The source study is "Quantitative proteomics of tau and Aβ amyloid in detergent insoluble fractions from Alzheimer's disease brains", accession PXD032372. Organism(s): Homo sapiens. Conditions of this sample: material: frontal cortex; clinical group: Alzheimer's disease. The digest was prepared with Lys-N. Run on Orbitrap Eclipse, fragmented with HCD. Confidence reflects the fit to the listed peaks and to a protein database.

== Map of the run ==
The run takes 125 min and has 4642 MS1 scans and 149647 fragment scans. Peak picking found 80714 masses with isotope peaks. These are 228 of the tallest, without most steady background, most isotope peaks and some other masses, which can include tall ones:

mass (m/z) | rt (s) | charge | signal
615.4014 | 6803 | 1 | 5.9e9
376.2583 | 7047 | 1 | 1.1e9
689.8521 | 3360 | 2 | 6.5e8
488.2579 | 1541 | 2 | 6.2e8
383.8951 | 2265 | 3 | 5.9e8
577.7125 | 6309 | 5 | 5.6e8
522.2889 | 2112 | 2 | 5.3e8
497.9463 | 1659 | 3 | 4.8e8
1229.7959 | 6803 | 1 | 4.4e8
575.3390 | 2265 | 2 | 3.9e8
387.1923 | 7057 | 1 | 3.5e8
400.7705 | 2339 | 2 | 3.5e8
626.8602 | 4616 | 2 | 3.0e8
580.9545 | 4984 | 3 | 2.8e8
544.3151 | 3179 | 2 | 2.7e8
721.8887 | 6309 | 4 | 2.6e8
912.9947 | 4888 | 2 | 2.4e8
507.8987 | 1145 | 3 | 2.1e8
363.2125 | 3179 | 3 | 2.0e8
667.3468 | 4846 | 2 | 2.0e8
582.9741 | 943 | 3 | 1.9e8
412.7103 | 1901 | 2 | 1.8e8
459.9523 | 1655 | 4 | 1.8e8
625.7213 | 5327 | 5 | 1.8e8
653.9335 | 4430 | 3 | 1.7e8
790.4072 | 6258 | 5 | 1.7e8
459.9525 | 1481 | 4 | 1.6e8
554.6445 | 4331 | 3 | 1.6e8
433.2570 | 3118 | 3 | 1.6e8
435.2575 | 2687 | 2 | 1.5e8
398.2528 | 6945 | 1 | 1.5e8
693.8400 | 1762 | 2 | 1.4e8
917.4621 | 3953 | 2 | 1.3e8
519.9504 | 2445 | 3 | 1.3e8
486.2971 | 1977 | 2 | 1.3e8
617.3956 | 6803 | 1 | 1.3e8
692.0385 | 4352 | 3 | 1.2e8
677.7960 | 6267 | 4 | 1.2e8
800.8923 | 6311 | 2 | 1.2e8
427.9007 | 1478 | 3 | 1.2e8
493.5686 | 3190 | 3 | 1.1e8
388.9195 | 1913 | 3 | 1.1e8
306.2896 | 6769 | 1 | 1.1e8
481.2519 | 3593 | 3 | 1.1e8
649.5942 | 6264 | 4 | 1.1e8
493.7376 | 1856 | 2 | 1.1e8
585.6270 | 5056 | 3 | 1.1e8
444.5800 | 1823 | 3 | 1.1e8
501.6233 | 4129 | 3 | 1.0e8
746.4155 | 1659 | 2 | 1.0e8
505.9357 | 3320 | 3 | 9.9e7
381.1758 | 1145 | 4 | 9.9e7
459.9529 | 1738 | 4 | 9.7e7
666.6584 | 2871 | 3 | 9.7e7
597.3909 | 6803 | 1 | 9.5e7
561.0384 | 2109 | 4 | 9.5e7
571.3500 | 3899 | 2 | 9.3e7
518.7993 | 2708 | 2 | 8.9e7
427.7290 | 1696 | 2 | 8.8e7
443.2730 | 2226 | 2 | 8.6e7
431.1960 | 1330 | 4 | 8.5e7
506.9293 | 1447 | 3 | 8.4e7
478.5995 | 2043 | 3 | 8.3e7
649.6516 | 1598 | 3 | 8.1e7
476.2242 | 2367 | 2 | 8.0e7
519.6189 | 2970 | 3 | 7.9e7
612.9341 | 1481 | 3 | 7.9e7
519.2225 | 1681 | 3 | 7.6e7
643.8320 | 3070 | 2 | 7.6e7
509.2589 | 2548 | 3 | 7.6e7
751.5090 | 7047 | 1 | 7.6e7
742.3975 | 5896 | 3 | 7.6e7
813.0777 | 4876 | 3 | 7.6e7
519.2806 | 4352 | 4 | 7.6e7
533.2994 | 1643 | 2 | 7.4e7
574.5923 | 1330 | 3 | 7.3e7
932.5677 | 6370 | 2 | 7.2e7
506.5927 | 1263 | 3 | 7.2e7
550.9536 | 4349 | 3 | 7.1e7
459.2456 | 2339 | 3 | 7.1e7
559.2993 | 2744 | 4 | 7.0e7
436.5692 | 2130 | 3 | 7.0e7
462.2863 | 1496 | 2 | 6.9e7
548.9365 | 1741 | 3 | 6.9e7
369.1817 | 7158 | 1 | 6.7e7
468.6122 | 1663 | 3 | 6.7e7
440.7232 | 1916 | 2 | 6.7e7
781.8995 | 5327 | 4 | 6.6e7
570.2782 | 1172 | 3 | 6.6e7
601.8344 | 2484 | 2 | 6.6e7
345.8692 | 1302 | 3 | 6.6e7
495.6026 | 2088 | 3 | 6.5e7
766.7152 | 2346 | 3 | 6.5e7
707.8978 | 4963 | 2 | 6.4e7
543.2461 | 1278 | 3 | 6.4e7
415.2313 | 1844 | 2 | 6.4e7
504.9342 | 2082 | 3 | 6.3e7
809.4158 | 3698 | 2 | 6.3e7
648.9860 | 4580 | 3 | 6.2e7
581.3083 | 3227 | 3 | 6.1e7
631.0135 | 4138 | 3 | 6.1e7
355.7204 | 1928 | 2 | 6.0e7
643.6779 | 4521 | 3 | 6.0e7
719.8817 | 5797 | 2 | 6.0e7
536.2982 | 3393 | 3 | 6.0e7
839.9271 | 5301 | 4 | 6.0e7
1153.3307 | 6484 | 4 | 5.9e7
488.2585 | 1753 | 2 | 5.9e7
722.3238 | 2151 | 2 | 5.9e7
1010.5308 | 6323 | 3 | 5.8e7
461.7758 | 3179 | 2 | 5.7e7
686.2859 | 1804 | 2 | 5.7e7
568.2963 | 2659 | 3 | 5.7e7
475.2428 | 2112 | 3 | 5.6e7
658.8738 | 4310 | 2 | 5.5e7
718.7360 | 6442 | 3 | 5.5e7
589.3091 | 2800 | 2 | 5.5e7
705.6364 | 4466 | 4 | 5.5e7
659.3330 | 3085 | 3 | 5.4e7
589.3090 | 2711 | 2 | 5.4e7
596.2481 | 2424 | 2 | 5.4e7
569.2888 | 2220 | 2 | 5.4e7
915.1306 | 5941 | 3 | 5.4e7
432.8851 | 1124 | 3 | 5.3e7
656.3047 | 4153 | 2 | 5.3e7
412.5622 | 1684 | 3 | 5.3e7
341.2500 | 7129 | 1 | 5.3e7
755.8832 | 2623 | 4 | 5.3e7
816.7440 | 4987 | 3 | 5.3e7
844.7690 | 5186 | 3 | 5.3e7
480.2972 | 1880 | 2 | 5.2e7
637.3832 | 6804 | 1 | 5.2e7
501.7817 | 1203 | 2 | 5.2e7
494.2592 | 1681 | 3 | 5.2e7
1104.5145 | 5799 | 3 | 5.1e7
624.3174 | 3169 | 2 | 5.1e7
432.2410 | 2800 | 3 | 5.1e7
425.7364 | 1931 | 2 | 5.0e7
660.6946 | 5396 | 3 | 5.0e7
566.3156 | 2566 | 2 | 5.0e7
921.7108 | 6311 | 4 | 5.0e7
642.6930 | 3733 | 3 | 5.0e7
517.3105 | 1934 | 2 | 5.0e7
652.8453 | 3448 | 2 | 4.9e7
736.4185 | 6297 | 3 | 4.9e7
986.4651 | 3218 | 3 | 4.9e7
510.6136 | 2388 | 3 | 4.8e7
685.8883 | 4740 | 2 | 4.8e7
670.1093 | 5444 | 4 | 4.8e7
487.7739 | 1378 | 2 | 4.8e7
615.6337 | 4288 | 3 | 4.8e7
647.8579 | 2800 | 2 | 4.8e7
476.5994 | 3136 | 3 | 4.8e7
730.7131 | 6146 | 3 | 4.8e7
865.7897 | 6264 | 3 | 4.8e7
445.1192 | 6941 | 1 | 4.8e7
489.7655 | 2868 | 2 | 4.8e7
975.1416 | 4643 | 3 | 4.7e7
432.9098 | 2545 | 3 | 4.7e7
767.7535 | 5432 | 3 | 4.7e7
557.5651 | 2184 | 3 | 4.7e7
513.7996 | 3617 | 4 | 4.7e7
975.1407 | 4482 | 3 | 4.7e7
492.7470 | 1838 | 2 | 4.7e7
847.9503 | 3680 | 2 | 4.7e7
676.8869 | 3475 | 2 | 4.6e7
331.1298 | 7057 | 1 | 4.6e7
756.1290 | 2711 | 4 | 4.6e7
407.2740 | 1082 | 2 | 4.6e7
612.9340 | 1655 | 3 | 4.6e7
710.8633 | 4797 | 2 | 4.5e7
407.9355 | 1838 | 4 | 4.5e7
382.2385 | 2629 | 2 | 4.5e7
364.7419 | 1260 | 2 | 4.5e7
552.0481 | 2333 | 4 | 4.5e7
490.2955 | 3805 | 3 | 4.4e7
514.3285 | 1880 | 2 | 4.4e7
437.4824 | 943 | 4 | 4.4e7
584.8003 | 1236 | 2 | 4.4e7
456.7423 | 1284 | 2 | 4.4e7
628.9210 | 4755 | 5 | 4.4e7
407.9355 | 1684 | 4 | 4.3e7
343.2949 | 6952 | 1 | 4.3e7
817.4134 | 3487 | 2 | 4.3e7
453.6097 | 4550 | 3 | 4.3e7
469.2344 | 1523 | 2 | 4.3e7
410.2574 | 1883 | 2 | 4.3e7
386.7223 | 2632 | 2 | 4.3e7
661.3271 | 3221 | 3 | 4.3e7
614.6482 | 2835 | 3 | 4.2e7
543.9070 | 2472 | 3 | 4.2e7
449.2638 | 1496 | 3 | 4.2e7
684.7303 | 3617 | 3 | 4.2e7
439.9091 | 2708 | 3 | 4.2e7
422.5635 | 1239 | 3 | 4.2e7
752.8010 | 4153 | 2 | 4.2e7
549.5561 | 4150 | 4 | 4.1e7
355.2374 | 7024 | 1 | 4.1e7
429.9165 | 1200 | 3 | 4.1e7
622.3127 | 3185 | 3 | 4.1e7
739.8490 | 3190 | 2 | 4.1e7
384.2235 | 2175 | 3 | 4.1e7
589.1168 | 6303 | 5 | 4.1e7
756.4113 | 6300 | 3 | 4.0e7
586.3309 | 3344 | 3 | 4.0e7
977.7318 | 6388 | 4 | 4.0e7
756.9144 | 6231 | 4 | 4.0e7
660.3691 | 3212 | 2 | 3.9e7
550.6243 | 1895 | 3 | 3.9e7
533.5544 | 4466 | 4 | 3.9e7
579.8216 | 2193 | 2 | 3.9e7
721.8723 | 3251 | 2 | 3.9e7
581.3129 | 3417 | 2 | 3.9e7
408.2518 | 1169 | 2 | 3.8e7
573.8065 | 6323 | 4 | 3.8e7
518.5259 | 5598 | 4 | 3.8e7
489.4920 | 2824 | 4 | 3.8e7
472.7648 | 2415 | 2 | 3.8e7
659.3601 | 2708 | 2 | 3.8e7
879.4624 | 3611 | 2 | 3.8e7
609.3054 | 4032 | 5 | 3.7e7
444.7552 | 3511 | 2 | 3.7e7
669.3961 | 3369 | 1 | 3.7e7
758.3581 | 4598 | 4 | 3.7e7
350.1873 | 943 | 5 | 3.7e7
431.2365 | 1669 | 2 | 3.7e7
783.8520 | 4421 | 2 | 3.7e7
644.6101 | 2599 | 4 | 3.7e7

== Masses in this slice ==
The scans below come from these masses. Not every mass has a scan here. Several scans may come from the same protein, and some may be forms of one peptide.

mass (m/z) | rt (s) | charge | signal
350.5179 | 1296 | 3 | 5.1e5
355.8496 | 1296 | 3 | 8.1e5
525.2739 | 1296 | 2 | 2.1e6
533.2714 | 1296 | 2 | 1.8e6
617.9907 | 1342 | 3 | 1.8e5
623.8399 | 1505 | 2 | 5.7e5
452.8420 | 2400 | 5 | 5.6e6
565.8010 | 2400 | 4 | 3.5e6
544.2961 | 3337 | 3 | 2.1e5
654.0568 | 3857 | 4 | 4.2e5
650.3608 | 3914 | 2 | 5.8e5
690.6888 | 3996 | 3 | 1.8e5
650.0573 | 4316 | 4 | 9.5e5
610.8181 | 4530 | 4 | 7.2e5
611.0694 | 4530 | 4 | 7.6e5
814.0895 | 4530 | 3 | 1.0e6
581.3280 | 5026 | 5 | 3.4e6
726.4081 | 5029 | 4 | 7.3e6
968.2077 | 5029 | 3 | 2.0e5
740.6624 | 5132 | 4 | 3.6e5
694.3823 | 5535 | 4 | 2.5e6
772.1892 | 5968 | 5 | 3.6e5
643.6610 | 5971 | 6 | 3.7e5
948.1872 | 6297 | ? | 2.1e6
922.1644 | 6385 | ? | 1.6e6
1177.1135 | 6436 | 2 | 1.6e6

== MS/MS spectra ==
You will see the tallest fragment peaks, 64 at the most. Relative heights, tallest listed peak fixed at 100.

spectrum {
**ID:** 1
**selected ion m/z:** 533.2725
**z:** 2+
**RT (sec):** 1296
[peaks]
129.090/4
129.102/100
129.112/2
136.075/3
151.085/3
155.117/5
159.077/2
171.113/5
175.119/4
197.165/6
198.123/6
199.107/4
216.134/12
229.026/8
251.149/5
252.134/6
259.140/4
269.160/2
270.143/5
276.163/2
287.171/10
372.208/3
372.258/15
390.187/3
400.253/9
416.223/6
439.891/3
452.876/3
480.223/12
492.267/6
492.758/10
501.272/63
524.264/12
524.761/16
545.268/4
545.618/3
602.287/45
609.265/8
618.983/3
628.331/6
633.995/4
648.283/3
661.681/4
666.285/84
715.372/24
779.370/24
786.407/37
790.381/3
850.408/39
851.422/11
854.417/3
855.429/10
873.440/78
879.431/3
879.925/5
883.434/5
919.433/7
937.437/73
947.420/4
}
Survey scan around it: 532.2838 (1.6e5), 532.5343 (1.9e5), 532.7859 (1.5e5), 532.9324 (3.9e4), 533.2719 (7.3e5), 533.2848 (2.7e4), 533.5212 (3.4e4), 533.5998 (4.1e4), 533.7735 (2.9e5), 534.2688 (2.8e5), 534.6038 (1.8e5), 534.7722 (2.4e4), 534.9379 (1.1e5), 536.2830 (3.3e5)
Peak labels:
| m/z | ion |
|---|---|
| 175.119 | y1 |
| 276.163 | y2 |
| 480.223 | y4 |
| 609.265 | y5 |
| 666.285 | y6 |
| 779.370 | y7 |
| 390.187 | y7^2+ |
| 850.408 | y8 |
| 937.437 | y9 |
| 216.134 | b2 |
| 287.171 | b3 |
| 400.253 | b4 |
| 790.381 | b8 |
| 259.140 | y2-17 |
| 416.223 | y4-64 |
| 545.268 | y5-64 |
| 602.287 | y6-64 |
| 715.372 | y7-64 |
| 786.407 | y8-64 |
| 873.440 | y9-64 |
| 919.433 | y9-18 |
| 198.123 | b2-18 |
| 199.107 | b2-17 |
| 269.160 | b3-18 |
| 270.143 | b3-17 |
| 372.258 | a4 |
| 501.272 | precursor-64^2+ |
| 524.264 | precursor-18^2+ |
| 524.761 | precursor-17^2+ |
| 159.077 | int SA |
| 171.113 | int IG |
| 129.112 | imm R |
Leading candidate: KSAIGEGM(+15.99)TR
Reliability: 99%

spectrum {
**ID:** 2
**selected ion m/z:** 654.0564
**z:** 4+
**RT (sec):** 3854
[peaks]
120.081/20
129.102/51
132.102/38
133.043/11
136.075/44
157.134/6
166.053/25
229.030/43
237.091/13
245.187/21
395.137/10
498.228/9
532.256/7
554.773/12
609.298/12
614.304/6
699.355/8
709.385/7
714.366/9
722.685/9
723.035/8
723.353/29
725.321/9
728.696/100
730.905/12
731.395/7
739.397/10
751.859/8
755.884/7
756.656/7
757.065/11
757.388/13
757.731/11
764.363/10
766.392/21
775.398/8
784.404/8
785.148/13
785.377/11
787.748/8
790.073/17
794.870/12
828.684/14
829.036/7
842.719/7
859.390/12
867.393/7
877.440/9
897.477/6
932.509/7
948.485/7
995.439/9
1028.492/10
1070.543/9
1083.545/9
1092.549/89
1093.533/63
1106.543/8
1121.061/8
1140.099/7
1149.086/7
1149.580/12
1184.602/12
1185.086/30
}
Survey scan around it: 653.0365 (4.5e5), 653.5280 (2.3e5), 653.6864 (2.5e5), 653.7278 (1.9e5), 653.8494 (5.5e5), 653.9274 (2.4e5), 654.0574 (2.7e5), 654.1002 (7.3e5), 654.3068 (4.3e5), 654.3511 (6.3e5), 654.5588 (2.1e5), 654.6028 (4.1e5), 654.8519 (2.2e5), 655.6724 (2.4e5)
Peak labels:
| m/z | ion |
|---|---|
| 166.053 | y1 |
| 237.091 | y2 |
| 764.363 | y7 |
| 877.440 | y8 |
| 948.485 | y9 |
| 829.036 | y22^3+ |
| 867.393 | b8 |
| 995.439 | b9 |
| 498.228 | b9^2+ |
| 554.773 | b10^2+ |
| 1093.533 | y10-18 |
| 395.137 | int YAC(+57.02) |
| 133.043 | imm C(cam) |
| 136.075 | imm Y |
Leading candidate: KDHADVSNQLYAC(+57.02)YAIGKDVQAM(+15.99)
Reliability: 90%

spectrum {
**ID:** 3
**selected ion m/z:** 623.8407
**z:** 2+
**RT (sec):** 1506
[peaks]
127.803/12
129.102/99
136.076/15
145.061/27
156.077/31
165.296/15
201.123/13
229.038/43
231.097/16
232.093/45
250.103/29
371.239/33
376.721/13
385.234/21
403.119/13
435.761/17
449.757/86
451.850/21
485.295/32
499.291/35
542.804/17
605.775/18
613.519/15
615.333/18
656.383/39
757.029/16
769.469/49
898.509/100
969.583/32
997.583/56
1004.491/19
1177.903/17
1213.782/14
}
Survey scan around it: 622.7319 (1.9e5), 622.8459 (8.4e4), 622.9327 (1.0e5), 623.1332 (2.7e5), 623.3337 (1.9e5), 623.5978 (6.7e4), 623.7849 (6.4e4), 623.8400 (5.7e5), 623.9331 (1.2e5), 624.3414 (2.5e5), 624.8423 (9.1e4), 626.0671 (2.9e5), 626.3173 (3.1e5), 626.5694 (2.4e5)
Peak labels:
| m/z | ion |
|---|---|
| 250.103 | y3 |
| 656.383 | b6 |
| 769.469 | b7 |
| 385.234 | b7^2+ |
| 898.509 | b8 |
| 449.757 | b8^2+ |
| 997.583 | b9 |
| 499.291 | b9^2+ |
| 542.804 | b10^2+ |
| 145.061 | y2-18 |
| 232.093 | y3-18 |
| 376.721 | b7-17^2+ |
| 969.583 | a9 |
| 615.333 | precursor-17^2+ |
Leading candidate: KRSGQVLEVSGS
Reliability: 90%

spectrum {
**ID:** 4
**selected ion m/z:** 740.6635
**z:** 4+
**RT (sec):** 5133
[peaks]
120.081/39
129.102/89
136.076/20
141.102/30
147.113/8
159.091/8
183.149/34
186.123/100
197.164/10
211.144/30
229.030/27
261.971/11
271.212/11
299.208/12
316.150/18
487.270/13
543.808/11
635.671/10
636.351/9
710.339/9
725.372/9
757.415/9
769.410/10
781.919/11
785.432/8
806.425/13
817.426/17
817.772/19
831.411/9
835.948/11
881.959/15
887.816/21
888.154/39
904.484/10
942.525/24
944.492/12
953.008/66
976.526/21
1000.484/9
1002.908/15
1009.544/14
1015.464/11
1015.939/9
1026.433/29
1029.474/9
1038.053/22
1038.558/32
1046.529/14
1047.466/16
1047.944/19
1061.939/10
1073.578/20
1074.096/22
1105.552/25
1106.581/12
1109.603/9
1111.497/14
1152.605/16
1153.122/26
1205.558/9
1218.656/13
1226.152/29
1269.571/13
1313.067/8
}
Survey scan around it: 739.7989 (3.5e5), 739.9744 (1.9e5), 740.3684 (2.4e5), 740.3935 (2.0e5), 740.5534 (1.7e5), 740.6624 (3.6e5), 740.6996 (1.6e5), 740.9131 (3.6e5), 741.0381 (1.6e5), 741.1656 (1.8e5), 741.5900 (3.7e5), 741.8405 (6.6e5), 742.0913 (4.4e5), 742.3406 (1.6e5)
Peak labels:
| m/z | ion |
|---|---|
| 147.113 | y1 |
| 835.948 | y15^2+ |
| 904.484 | y16^2+ |
| 953.008 | y17^2+ |
| 635.671 | y17^3+ |
| 1009.544 | y18^2+ |
| 1038.053 | y19^2+ |
| 1073.578 | y20^2+ |
| 1152.605 | y22^2+ |
| 1226.152 | y23^2+ |
| 817.772 | y23^3+ |
| 887.816 | y25^3+ |
| 299.208 | b2 |
| 942.525 | b9 |
| 129.102 | y1-18 |
| 944.492 | y17-17^2+ |
| 141.102 | b2-18^2+ |
| 271.212 | a2 |
| 120.081 | imm F |
| 888.154 | y25^3+ M+1 |
| 1038.558 | y19^2+ M+1 |
Leading candidate: K(+57.02)IPIFSAAGLPHNEIAAQIC(+57.02)RQAGLVK
Reliability: 35%

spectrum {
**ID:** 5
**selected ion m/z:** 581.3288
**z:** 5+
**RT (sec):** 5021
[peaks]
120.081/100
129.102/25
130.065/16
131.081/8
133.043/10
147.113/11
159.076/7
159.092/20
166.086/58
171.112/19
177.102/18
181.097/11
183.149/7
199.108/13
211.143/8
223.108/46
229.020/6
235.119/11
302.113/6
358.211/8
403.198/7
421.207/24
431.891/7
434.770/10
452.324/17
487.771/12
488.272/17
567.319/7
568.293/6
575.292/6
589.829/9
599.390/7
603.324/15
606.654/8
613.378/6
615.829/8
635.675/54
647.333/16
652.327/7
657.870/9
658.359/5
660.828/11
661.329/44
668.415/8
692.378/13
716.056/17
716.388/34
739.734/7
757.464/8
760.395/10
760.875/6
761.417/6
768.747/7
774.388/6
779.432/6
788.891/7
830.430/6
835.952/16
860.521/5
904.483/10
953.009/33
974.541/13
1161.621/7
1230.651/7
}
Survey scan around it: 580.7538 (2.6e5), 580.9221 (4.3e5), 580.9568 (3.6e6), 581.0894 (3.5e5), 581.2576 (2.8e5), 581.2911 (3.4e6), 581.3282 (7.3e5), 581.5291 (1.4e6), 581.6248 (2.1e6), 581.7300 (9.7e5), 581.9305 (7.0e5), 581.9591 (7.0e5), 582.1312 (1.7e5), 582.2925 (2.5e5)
Peak labels:
| m/z | ion |
|---|---|
| 147.113 | y1 |
| 657.870 | y12^2+ |
| 835.952 | y15^2+ |
| 904.483 | y16^2+ |
| 603.324 | y16^3+ |
| 953.009 | y17^2+ |
| 635.675 | y17^3+ |
| 692.378 | y19^3+ |
| 716.056 | y20^3+ |
| 739.734 | y21^3+ |
| 768.747 | y22^3+ |
| 452.324 | b4 |
| 599.390 | b5 |
| 757.464 | b7 |
| 129.102 | y1-18 |
| 668.415 | b6-18 |
| 358.211 | int PIF |
| 120.081 | imm F |
| 133.043 | imm C(cam) |
| 716.388 | y20^3+ M+1 |
Leading candidate: KIPIFSAAGLPHNEIAAQIC(+57.02)RQAGLVK
Reliability: 90%

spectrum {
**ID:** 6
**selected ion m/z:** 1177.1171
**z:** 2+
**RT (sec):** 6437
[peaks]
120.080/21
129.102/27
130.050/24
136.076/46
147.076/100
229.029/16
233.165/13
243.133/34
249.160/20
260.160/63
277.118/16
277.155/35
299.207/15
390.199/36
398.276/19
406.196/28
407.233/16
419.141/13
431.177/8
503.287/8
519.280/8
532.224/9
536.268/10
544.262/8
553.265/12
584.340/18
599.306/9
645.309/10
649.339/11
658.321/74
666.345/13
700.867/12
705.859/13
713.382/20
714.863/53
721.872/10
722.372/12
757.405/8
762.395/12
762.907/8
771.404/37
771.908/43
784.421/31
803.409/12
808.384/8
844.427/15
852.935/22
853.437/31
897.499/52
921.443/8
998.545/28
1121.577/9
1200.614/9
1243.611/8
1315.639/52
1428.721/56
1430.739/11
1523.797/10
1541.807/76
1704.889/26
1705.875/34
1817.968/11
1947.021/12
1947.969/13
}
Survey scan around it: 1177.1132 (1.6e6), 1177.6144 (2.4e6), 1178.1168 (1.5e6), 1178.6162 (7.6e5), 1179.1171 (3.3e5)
Peak labels:
| m/z | ion |
|---|---|
| 147.076 | y1 |
| 260.160 | y2 |
| 407.233 | y3 |
| 536.268 | y4 |
| 299.207 | b3 |
| 398.276 | b4 |
| 584.340 | b6 |
| 713.382 | b7 |
| 784.421 | b8 |
| 897.499 | b9 |
| 998.545 | b10 |
| 1200.614 | b12 |
| 1315.639 | b13 |
| 658.321 | b13^2+ |
| 1428.721 | b14 |
| 714.863 | b14^2+ |
| 1541.807 | b15 |
| 771.404 | b15^2+ |
| 1704.889 | b16 |
| 852.935 | b16^2+ |
| 1817.968 | b17 |
| 1947.021 | b18 |
| 130.050 | y1-17 |
| 243.133 | y2-17 |
| 390.199 | y3-17 |
| 705.859 | b14-18^2+ |
| 1523.797 | b15-18 |
| 762.395 | b15-18^2+ |
| 844.427 | b16-17^2+ |
| 249.160 | int LY-28 |
| 277.118 | int EF |
| 277.155 | int LY |
| 406.196 | int YLE |
| 419.141 | int TSDD |
| 431.177 | int SDDL |
| 503.287 | int LEFL |
| 519.280 | int LYLE |
| 553.265 | int YLEF |
| 120.080 | imm F |
| 136.076 | imm Y |
| 771.908 | b15^2+ M+1 |
| 853.437 | b16^2+ M+1 |
Leading candidate: KAVVGEEALTSDDLLYLEFLQ
Reliability: 99%

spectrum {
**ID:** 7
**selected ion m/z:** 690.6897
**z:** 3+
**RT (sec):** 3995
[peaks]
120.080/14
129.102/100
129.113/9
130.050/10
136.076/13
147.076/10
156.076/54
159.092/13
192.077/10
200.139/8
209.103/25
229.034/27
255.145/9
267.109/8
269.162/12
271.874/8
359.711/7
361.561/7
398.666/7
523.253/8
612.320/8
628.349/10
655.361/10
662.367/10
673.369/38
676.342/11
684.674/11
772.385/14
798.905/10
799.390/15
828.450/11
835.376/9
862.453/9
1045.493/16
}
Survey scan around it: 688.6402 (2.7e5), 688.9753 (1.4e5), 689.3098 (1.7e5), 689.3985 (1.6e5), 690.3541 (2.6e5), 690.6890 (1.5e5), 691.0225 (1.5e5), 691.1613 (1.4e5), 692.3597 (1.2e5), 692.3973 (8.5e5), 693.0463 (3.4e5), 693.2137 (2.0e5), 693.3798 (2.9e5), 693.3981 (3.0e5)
Peak labels:
| m/z | ion |
|---|---|
| 156.076 | y1 |
| 269.162 | y2 |
| 655.361 | y11^2+ |
| 200.139 | b2 |
| 1045.493 | b10 |
| 523.253 | b10^2+ |
| 799.390 | b8-18 |
| 798.905 | b15-18^2+ |
| 684.674 | precursor-17^3+ |
| 159.092 | imm W |
Leading candidate: KALETC(+57.02)GGDLKQAEIWLH picked at isotope +1
Reliability: 90%

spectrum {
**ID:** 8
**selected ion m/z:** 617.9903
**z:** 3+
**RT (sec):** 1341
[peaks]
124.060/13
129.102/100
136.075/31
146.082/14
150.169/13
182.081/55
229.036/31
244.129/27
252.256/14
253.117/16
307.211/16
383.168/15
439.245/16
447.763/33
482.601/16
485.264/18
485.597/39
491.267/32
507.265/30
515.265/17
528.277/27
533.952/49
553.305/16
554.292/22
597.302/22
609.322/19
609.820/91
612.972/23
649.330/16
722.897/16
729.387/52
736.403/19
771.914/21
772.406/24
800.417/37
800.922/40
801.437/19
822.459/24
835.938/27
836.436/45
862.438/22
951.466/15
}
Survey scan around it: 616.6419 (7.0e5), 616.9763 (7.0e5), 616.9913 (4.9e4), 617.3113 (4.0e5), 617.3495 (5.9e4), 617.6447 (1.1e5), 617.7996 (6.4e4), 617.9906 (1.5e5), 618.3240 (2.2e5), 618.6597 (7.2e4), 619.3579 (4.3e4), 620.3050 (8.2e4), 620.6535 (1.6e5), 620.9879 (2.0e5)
Peak labels:
| m/z | ion |
|---|---|
| 182.081 | y1 |
| 253.117 | y2 |
| 862.438 | y17^2+ |
| 447.763 | b8^2+ |
| 736.403 | b14^2+ |
| 771.914 | b15^2+ |
| 800.417 | b16^2+ |
| 835.938 | b17^2+ |
| 136.075 | imm Y |
| 800.922 | b16^2+ M+1 |
| 836.436 | b17^2+ M+1 |
Leading candidate: KAGLPRRDPAGHSQAGAY
Reliability: 90%

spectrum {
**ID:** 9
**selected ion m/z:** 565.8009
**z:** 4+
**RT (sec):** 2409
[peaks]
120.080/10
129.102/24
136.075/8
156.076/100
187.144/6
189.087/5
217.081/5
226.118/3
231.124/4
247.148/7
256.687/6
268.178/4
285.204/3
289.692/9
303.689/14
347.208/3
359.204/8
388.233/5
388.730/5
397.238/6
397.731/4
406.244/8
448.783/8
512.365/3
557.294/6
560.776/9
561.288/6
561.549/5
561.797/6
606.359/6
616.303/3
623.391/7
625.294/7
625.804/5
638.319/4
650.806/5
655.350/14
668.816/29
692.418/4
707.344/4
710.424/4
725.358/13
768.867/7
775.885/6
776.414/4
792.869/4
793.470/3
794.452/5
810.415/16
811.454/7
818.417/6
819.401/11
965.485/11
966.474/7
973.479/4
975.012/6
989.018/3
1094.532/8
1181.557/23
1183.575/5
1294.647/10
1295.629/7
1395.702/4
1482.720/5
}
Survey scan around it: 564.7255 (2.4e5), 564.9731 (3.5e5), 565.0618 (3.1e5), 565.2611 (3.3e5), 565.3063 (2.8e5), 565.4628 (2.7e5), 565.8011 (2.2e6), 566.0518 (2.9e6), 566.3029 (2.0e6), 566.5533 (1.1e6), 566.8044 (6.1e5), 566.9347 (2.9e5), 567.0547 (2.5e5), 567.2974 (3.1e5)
Peak labels:
| m/z | ion |
|---|---|
| 156.076 | y1 |
| 810.415 | y7 |
| 973.479 | y8 |
| 560.776 | y9^2+ |
| 625.294 | y10^2+ |
| 668.816 | y11^2+ |
| 725.358 | y12^2+ |
| 775.885 | y13^2+ |
| 819.401 | y14^2+ |
| 285.204 | b2 |
| 623.391 | b5 |
| 710.424 | b6 |
| 406.244 | b7^2+ |
| 989.018 | b17^2+ |
| 616.303 | y10-18^2+ |
| 268.178 | b2-17 |
| 303.689 | b5-17^2+ |
| 692.418 | b6-18 |
| 347.208 | b6-17^2+ |
| 793.470 | b7-18 |
| 794.452 | b7-17 |
| 397.238 | b7-18^2+ |
| 397.731 | b7-17^2+ |
| 561.288 | precursor-18^4+ |
| 561.549 | precursor-17^4+ |
| 189.087 | int ST |
| 217.081 | int SE |
| 226.118 | int PQ |
| 655.350 | int PRDSAK |
| 120.080 | imm F |
| 136.075 | imm Y |
| 561.797 | precursor-17^4+ M+1 |
Leading candidate: KRIPQSTLSEFYPRDSAKH
Reliability: 99%

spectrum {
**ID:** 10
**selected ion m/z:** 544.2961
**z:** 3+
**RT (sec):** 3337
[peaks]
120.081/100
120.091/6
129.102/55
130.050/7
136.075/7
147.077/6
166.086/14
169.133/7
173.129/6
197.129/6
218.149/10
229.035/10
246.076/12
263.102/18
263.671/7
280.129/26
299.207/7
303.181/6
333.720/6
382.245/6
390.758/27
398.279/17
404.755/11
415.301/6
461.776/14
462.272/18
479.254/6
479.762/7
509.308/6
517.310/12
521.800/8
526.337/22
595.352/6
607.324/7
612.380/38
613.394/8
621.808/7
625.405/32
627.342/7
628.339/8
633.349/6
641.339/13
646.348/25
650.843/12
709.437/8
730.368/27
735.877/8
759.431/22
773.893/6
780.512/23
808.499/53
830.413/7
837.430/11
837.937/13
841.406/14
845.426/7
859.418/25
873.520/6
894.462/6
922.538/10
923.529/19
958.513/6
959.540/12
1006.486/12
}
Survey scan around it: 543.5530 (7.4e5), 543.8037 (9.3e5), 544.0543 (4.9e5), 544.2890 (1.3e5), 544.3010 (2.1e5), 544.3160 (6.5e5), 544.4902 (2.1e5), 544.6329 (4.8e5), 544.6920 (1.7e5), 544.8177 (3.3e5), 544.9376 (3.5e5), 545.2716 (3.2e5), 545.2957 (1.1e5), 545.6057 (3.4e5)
Peak labels:
| m/z | ion |
|---|---|
| 218.149 | y2 |
| 730.368 | y8 |
| 859.418 | y9 |
| 1006.486 | y10 |
| 299.207 | b3 |
| 398.279 | b4 |
| 526.337 | b5 |
| 263.671 | b5^2+ |
| 625.405 | b6 |
| 479.762 | b9^2+ |
| 129.102 | y1-18 |
| 841.406 | y9-18 |
| 509.308 | b5-17 |
| 641.339 | b13-17^2+ |
| 120.081 | imm F |
Leading candidate: KAVVQVFEGTS(-18.01)GIDAK
Reliability: 35%
Alternative assignments: KAVVQVFEGT(-18.01)SGIDAK [35%]; KAVVQVFEGTSGID(-18.01)AK [10%]

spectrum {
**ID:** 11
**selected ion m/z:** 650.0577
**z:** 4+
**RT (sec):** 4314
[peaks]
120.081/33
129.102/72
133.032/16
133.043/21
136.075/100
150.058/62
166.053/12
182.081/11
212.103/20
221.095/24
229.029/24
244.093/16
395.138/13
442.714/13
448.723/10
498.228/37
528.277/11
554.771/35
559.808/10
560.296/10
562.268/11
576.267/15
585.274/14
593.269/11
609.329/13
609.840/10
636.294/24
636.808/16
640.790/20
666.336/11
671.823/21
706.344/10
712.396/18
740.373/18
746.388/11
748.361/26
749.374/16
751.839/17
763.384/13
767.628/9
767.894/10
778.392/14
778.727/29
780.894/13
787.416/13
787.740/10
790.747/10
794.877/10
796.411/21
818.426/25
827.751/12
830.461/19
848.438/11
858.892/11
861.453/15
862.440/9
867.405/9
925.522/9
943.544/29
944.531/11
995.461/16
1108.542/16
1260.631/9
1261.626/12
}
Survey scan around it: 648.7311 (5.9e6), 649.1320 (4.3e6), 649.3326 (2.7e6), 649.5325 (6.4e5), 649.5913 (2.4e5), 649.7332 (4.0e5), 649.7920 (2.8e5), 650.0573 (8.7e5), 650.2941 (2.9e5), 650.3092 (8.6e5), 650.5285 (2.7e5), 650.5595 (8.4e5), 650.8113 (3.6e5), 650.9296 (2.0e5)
Relative to scan 2, this peptide measures about 15.99 Da lighter. Shared peaks include scan 2's b8, b9, b9^2+ and b10^2+. Shifted by that mass: scan 2's y1 to 150.058, y2 to 221.095, y7 to 748.361, y8 to 861.453.
Peak labels:
| m/z | ion |
|---|---|
| 150.058 | y1 |
| 221.095 | y2 |
| 748.361 | y7 |
| 861.453 | y8 |
| 867.405 | b8 |
| 995.461 | b9 |
| 498.228 | b9^2+ |
| 1108.542 | b10 |
| 554.771 | b10^2+ |
| 636.294 | b11^2+ |
| 671.823 | b12^2+ |
| 751.839 | b13^2+ |
| 395.138 | int YAC(+57.02) |
| 133.043 | imm C(cam) |
| 136.075 | imm Y |
Leading candidate: KDHADVSNQLYAC(+57.02)YAIGKDVQAM
Reliability: 90%

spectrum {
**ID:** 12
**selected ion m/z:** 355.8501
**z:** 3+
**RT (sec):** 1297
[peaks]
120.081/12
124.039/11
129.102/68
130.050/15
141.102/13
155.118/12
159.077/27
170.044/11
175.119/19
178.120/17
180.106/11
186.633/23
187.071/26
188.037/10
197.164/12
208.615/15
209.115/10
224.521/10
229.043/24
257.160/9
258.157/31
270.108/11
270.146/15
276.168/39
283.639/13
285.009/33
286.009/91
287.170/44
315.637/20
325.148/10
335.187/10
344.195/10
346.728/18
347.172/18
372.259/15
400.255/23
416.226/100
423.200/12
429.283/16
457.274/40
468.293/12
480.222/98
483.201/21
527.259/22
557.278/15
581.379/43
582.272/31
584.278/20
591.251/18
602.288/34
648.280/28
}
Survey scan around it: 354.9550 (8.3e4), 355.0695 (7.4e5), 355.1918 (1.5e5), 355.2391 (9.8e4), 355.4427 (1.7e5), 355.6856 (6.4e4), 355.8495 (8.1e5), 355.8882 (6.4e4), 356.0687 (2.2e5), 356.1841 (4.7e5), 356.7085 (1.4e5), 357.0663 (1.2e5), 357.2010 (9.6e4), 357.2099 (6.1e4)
Same neutral mass as scan 1, in a different charge state and at about the same time. Shared peaks include scan 1's b3, b4, y1, y2 and y4.
Peak labels:
| m/z | ion |
|---|---|
| 175.119 | y1 |
| 276.168 | y2 |
| 423.200 | y3 |
| 480.222 | y4 |
| 287.170 | b3 |
| 400.255 | b4 |
| 457.274 | b5 |
| 258.157 | y2-18 |
| 416.226 | y4-64 |
| 591.251 | y5-18 |
| 602.288 | y6-64 |
| 648.280 | y6-18 |
| 270.146 | b3-17 |
| 372.259 | a4 |
| 429.283 | a5 |
Leading candidate: KSAIGEGM(+15.99)TR
Reliability: 99%

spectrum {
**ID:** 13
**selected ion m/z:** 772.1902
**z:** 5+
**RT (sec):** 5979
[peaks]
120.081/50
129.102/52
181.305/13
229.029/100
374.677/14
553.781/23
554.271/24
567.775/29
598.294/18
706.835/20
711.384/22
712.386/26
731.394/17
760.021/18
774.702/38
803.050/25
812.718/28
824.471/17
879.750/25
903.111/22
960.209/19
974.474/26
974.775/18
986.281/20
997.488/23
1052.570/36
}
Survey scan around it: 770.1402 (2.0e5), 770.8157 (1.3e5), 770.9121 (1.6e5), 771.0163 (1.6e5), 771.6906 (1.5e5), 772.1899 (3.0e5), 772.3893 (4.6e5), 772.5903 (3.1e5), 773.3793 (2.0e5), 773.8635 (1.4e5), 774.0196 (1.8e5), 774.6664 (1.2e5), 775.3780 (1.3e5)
Peak labels:
| m/z | ion |
|---|---|
| 598.294 | y5 |
| 711.384 | y6 |
| 824.471 | y7 |
| 1052.570 | y9 |
| 731.394 | b6 |
| 997.488 | b8 |
| 567.775 | b9^2+ |
| 774.702 | b20^3+ |
| 129.102 | y1-18 |
| 120.081 | imm F |
Leading candidate: KFRPSDEHHPEVKADGYVDNLAEAVDLLLQHADK
Reliability: 60%

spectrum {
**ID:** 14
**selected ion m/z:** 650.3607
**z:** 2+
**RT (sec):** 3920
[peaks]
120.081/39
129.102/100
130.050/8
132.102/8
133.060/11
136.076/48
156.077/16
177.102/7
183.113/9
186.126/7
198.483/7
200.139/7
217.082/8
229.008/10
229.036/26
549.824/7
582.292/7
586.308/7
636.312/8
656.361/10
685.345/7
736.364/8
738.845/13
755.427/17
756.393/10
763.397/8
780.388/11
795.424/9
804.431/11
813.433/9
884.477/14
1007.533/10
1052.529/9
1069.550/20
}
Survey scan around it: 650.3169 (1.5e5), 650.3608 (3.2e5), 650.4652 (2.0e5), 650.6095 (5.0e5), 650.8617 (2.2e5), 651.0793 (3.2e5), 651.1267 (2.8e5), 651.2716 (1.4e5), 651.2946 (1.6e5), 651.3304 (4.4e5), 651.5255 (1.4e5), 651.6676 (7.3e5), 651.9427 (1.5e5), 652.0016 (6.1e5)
Peak labels:
| m/z | ion |
|---|---|
| 132.102 | y1 |
| 656.361 | b6 |
| 755.427 | b7 |
| 884.477 | b8 |
| 1069.550 | b10 |
| 1052.529 | b10-17 |
Leading candidate: KIVEDAVEQGVL
Reliability: 90%

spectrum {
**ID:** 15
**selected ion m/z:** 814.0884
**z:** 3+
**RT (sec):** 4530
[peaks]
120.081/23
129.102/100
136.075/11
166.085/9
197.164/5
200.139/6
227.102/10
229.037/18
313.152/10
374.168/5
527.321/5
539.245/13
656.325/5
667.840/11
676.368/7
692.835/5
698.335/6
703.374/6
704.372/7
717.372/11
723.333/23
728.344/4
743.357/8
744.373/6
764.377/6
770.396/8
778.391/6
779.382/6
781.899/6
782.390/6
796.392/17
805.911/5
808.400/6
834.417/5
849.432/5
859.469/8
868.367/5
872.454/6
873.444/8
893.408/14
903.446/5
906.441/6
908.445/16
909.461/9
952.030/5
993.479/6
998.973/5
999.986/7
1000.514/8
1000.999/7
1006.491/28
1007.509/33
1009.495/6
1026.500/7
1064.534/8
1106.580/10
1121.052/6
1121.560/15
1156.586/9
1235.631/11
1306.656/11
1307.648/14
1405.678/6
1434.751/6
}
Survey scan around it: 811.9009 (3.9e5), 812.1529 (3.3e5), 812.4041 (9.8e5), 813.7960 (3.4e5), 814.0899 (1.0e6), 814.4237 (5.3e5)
Peak labels:
| m/z | ion |
|---|---|
| 166.085 | y1 |
| 313.152 | y2 |
| 539.245 | y4 |
| 723.333 | y6 |
| 908.445 | y8 |
| 1007.509 | y9 |
| 1106.580 | y10 |
| 1235.631 | y11 |
| 1306.656 | y12 |
| 1434.751 | y13 |
| 999.986 | y18^2+ |
| 1064.534 | y19^2+ |
| 1121.052 | y20^2+ |
| 1156.586 | y21^2+ |
| 200.139 | b2 |
| 676.368 | b6 |
| 893.408 | b8 |
| 1006.491 | b9 |
| 667.840 | b12^2+ |
| 717.372 | b13^2+ |
| 859.469 | b16^2+ |
| 834.417 | y7-17 |
| 909.461 | y17-18^2+ |
| 808.400 | precursor-17^3+ |
| 227.102 | int PE |
| 374.168 | int PEF |
| 120.081 | imm F |
| 136.075 | imm Y |
| 1121.560 | y20^2+ M+1 |
Leading candidate: KALEYAC(+57.02)GIKAEVVGKPSPEFF
Reliability: 99%

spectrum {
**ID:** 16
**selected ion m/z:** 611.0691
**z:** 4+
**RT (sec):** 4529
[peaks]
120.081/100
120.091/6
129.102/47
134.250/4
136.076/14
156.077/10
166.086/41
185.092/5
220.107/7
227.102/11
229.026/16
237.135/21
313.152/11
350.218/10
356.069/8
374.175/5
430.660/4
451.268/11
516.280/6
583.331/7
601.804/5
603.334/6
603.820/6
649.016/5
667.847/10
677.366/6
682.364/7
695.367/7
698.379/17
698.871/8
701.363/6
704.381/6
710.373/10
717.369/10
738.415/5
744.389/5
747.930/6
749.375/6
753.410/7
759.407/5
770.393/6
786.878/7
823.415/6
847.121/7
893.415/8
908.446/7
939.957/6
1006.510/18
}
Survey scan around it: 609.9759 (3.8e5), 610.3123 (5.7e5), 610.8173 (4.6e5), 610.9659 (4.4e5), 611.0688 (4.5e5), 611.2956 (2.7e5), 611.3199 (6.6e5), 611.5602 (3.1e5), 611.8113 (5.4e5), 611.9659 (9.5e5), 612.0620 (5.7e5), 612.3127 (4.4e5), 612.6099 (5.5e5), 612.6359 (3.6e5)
Peak labels:
| m/z | ion |
|---|---|
| 166.086 | y1 |
| 313.152 | y2 |
| 908.446 | y8 |
| 893.415 | b8 |
| 1006.510 | b9 |
| 667.847 | b12^2+ |
| 717.369 | b13^2+ |
| 120.081 | imm F |
| 136.076 | imm Y |
Leading candidate: KALEYAC(+57.02)GIKAEVVGKPSPEFF picked at isotope +1
Reliability: 90%

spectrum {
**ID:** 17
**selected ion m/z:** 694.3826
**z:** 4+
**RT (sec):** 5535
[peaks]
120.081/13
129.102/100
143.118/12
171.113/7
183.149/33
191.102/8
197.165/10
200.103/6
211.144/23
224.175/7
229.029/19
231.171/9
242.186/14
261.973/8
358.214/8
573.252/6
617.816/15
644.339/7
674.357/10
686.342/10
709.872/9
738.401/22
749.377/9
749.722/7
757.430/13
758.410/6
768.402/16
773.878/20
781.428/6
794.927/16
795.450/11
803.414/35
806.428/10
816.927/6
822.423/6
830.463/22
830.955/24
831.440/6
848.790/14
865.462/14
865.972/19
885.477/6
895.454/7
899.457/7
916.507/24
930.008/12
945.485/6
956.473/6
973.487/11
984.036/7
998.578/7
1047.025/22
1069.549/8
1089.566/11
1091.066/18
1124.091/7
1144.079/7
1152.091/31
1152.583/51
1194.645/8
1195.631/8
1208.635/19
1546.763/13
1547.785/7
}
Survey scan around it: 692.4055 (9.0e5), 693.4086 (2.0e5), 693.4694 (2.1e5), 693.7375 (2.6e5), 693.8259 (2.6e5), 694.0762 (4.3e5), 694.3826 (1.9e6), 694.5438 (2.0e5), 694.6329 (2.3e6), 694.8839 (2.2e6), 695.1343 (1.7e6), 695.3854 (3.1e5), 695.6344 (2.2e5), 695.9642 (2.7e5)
Peak labels:
| m/z | ion |
|---|---|
| 231.171 | y2 |
| 803.414 | y7 |
| 916.507 | y8 |
| 242.186 | b2 |
| 738.401 | b14^2+ |
| 830.463 | b16^2+ |
| 865.972 | b17^2+ |
| 930.008 | b18^2+ |
| 1208.635 | b22^2+ |
| 848.790 | b24^3+ |
| 831.440 | y15-18^2+ |
| 224.175 | b2-18 |
| 200.103 | int AAG |
| 358.214 | int PIF |
| 120.081 | imm F |
Leading candidate: KIPIFSAAGLPHNEIAAQIC(+57.02)RQAGLV
Reliability: 90%

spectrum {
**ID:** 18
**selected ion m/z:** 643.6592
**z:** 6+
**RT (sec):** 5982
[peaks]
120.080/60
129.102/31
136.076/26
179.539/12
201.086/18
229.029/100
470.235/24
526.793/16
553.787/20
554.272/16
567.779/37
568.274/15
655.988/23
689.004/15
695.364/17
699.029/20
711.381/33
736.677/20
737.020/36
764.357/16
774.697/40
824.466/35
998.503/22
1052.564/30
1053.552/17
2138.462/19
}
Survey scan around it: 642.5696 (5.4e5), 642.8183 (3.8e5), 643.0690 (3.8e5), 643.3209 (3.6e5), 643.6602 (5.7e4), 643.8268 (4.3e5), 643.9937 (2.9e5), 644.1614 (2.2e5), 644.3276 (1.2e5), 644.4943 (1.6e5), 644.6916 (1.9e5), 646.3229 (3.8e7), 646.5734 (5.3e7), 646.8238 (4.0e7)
Peak labels:
| m/z | ion |
|---|---|
| 470.235 | y4 |
| 711.381 | y6 |
| 824.466 | y7 |
| 1052.564 | y9 |
| 526.793 | y9^2+ |
| 695.364 | y19^3+ |
| 567.779 | b9^2+ |
| 736.677 | b19^3+ |
| 774.697 | b20^3+ |
| 129.102 | y1-18 |
| 201.086 | int AE |
| 120.080 | imm F |
| 136.076 | imm Y |
Leading candidate: KFRPSDEHHPEVKADGYVDNLAEAVDLLLQHADK
Reliability: 60%

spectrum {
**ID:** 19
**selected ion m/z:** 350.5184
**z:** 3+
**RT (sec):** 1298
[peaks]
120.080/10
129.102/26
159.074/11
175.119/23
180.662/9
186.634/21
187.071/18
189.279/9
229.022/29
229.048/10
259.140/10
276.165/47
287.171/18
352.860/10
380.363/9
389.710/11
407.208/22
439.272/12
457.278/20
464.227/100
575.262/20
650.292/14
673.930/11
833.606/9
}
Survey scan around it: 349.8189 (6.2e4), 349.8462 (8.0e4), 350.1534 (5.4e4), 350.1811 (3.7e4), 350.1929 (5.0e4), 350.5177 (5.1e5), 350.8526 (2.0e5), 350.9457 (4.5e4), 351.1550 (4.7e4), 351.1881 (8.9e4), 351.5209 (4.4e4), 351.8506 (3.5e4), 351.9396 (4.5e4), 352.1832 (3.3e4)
Against scan 12, this peptide measures about 16.00 Da lighter. Recurring here: that scan's b3, b5, y1 and y2. Shifted by that mass: that scan's y3 to 407.208, y4 to 464.227.
Peak labels:
| m/z | ion |
|---|---|
| 175.119 | y1 |
| 276.165 | y2 |
| 407.208 | y3 |
| 464.227 | y4 |
| 650.292 | y6 |
| 287.171 | b3 |
| 457.278 | b5 |
| 259.140 | y2-17 |
| 575.262 | y5-18 |
| 439.272 | b5-18 |
| 187.071 | int GE |
Leading candidate: KSAIGEGMTR
Reliability: 99%

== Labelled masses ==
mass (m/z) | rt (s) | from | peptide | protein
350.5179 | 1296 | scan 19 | KSAIGEGMTR | ATP6V1B2 (or a close relative)
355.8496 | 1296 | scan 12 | KSAIGEGM(+15.99)TR | ATP6V1B2 (or a close relative)
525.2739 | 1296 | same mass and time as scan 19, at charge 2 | KSAIGEGMTR | ATP6V1B2 (or a close relative)
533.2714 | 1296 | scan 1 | KSAIGEGM(+15.99)TR | ATP6V1B2 (or a close relative)
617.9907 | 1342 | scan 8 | KAGLPRRDPAGHSQAGAY | DGLUCY (or a close relative)
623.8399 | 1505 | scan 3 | KRSGQVLEVSGS | ATP6V1B2
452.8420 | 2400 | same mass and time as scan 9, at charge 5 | KRIPQSTLSEFYPRDSAKH | ATP6V1B2
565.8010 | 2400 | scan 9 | KRIPQSTLSEFYPRDSAKH | ATP6V1B2
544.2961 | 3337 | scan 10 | KAVVQVFEGTS(-18.01)GIDAK (site uncertain) | ATP6V1B2
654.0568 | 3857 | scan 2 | KDHADVSNQLYAC(+57.02)YAIGKDVQAM(+15.99) | ATP6V1B2
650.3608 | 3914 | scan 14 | KIVEDAVEQGVL | DGLUCY (or a close relative)
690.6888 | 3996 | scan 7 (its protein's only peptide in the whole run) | KALETC(+57.02)GGDLKQAEIWLH picked at isotope +1 | TSFM (rests on one peptide)
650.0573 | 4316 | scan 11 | KDHADVSNQLYAC(+57.02)YAIGKDVQAM | ATP6V1B2
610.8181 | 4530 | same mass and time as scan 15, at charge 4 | KALEYAC(+57.02)GIKAEVVGKPSPEFF | LHPP
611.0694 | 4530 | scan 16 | KALEYAC(+57.02)GIKAEVVGKPSPEFF picked at isotope +1 | LHPP
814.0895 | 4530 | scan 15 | KALEYAC(+57.02)GIKAEVVGKPSPEFF | LHPP
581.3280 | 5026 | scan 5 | KIPIFSAAGLPHNEIAAQIC(+57.02)RQAGLVK | ATP6V1B2 (or a close relative)
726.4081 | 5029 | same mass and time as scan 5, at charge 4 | KIPIFSAAGLPHNEIAAQIC(+57.02)RQAGLVK | ATP6V1B2 (or a close relative)
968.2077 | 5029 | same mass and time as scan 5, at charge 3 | KIPIFSAAGLPHNEIAAQIC(+57.02)RQAGLVK | ATP6V1B2 (or a close relative)
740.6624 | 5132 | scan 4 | K(+57.02)IPIFSAAGLPHNEIAAQIC(+57.02)RQAGLVK (only a guess) | ATP6V1B2 (or a close relative), if the peptide is right
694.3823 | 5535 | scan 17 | KIPIFSAAGLPHNEIAAQIC(+57.02)RQAGLV | ATP6V1B2 (or a close relative)
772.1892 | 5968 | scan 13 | KFRPSDEHHPEVKADGYVDNLAEAVDLLLQHADK (uncertain) | LHPP, if the peptide is right
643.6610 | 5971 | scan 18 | KFRPSDEHHPEVKADGYVDNLAEAVDLLLQHADK (uncertain) | LHPP, if the peptide is right
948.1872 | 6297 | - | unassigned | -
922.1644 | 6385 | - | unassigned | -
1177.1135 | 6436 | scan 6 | KAVVGEEALTSDDLLYLEFLQ | ATP6V1B2

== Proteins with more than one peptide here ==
- Scans 1, 2, 3, 5, 6, 9, 10, 11, 12, 17 and 19: 8 peptides of V-type proton ATPase subunit B, brain isoform (ATP6V1B2, P21281). These scans cover residues 81-108, 188-214, 403-456 and 493-511 of its 511 residues. 3 of the peptides could also come from a close relative. Scan 4 may belong here too.
- Scans 8 and 14: 2 peptides of Isoform 2 of D-glutamate cyclase, mitochondrial (DGLUCY, Q7Z3D6-2). These scans cover residues 134-151 and 390-401 of its 621 residues. Each could also come from a close relative.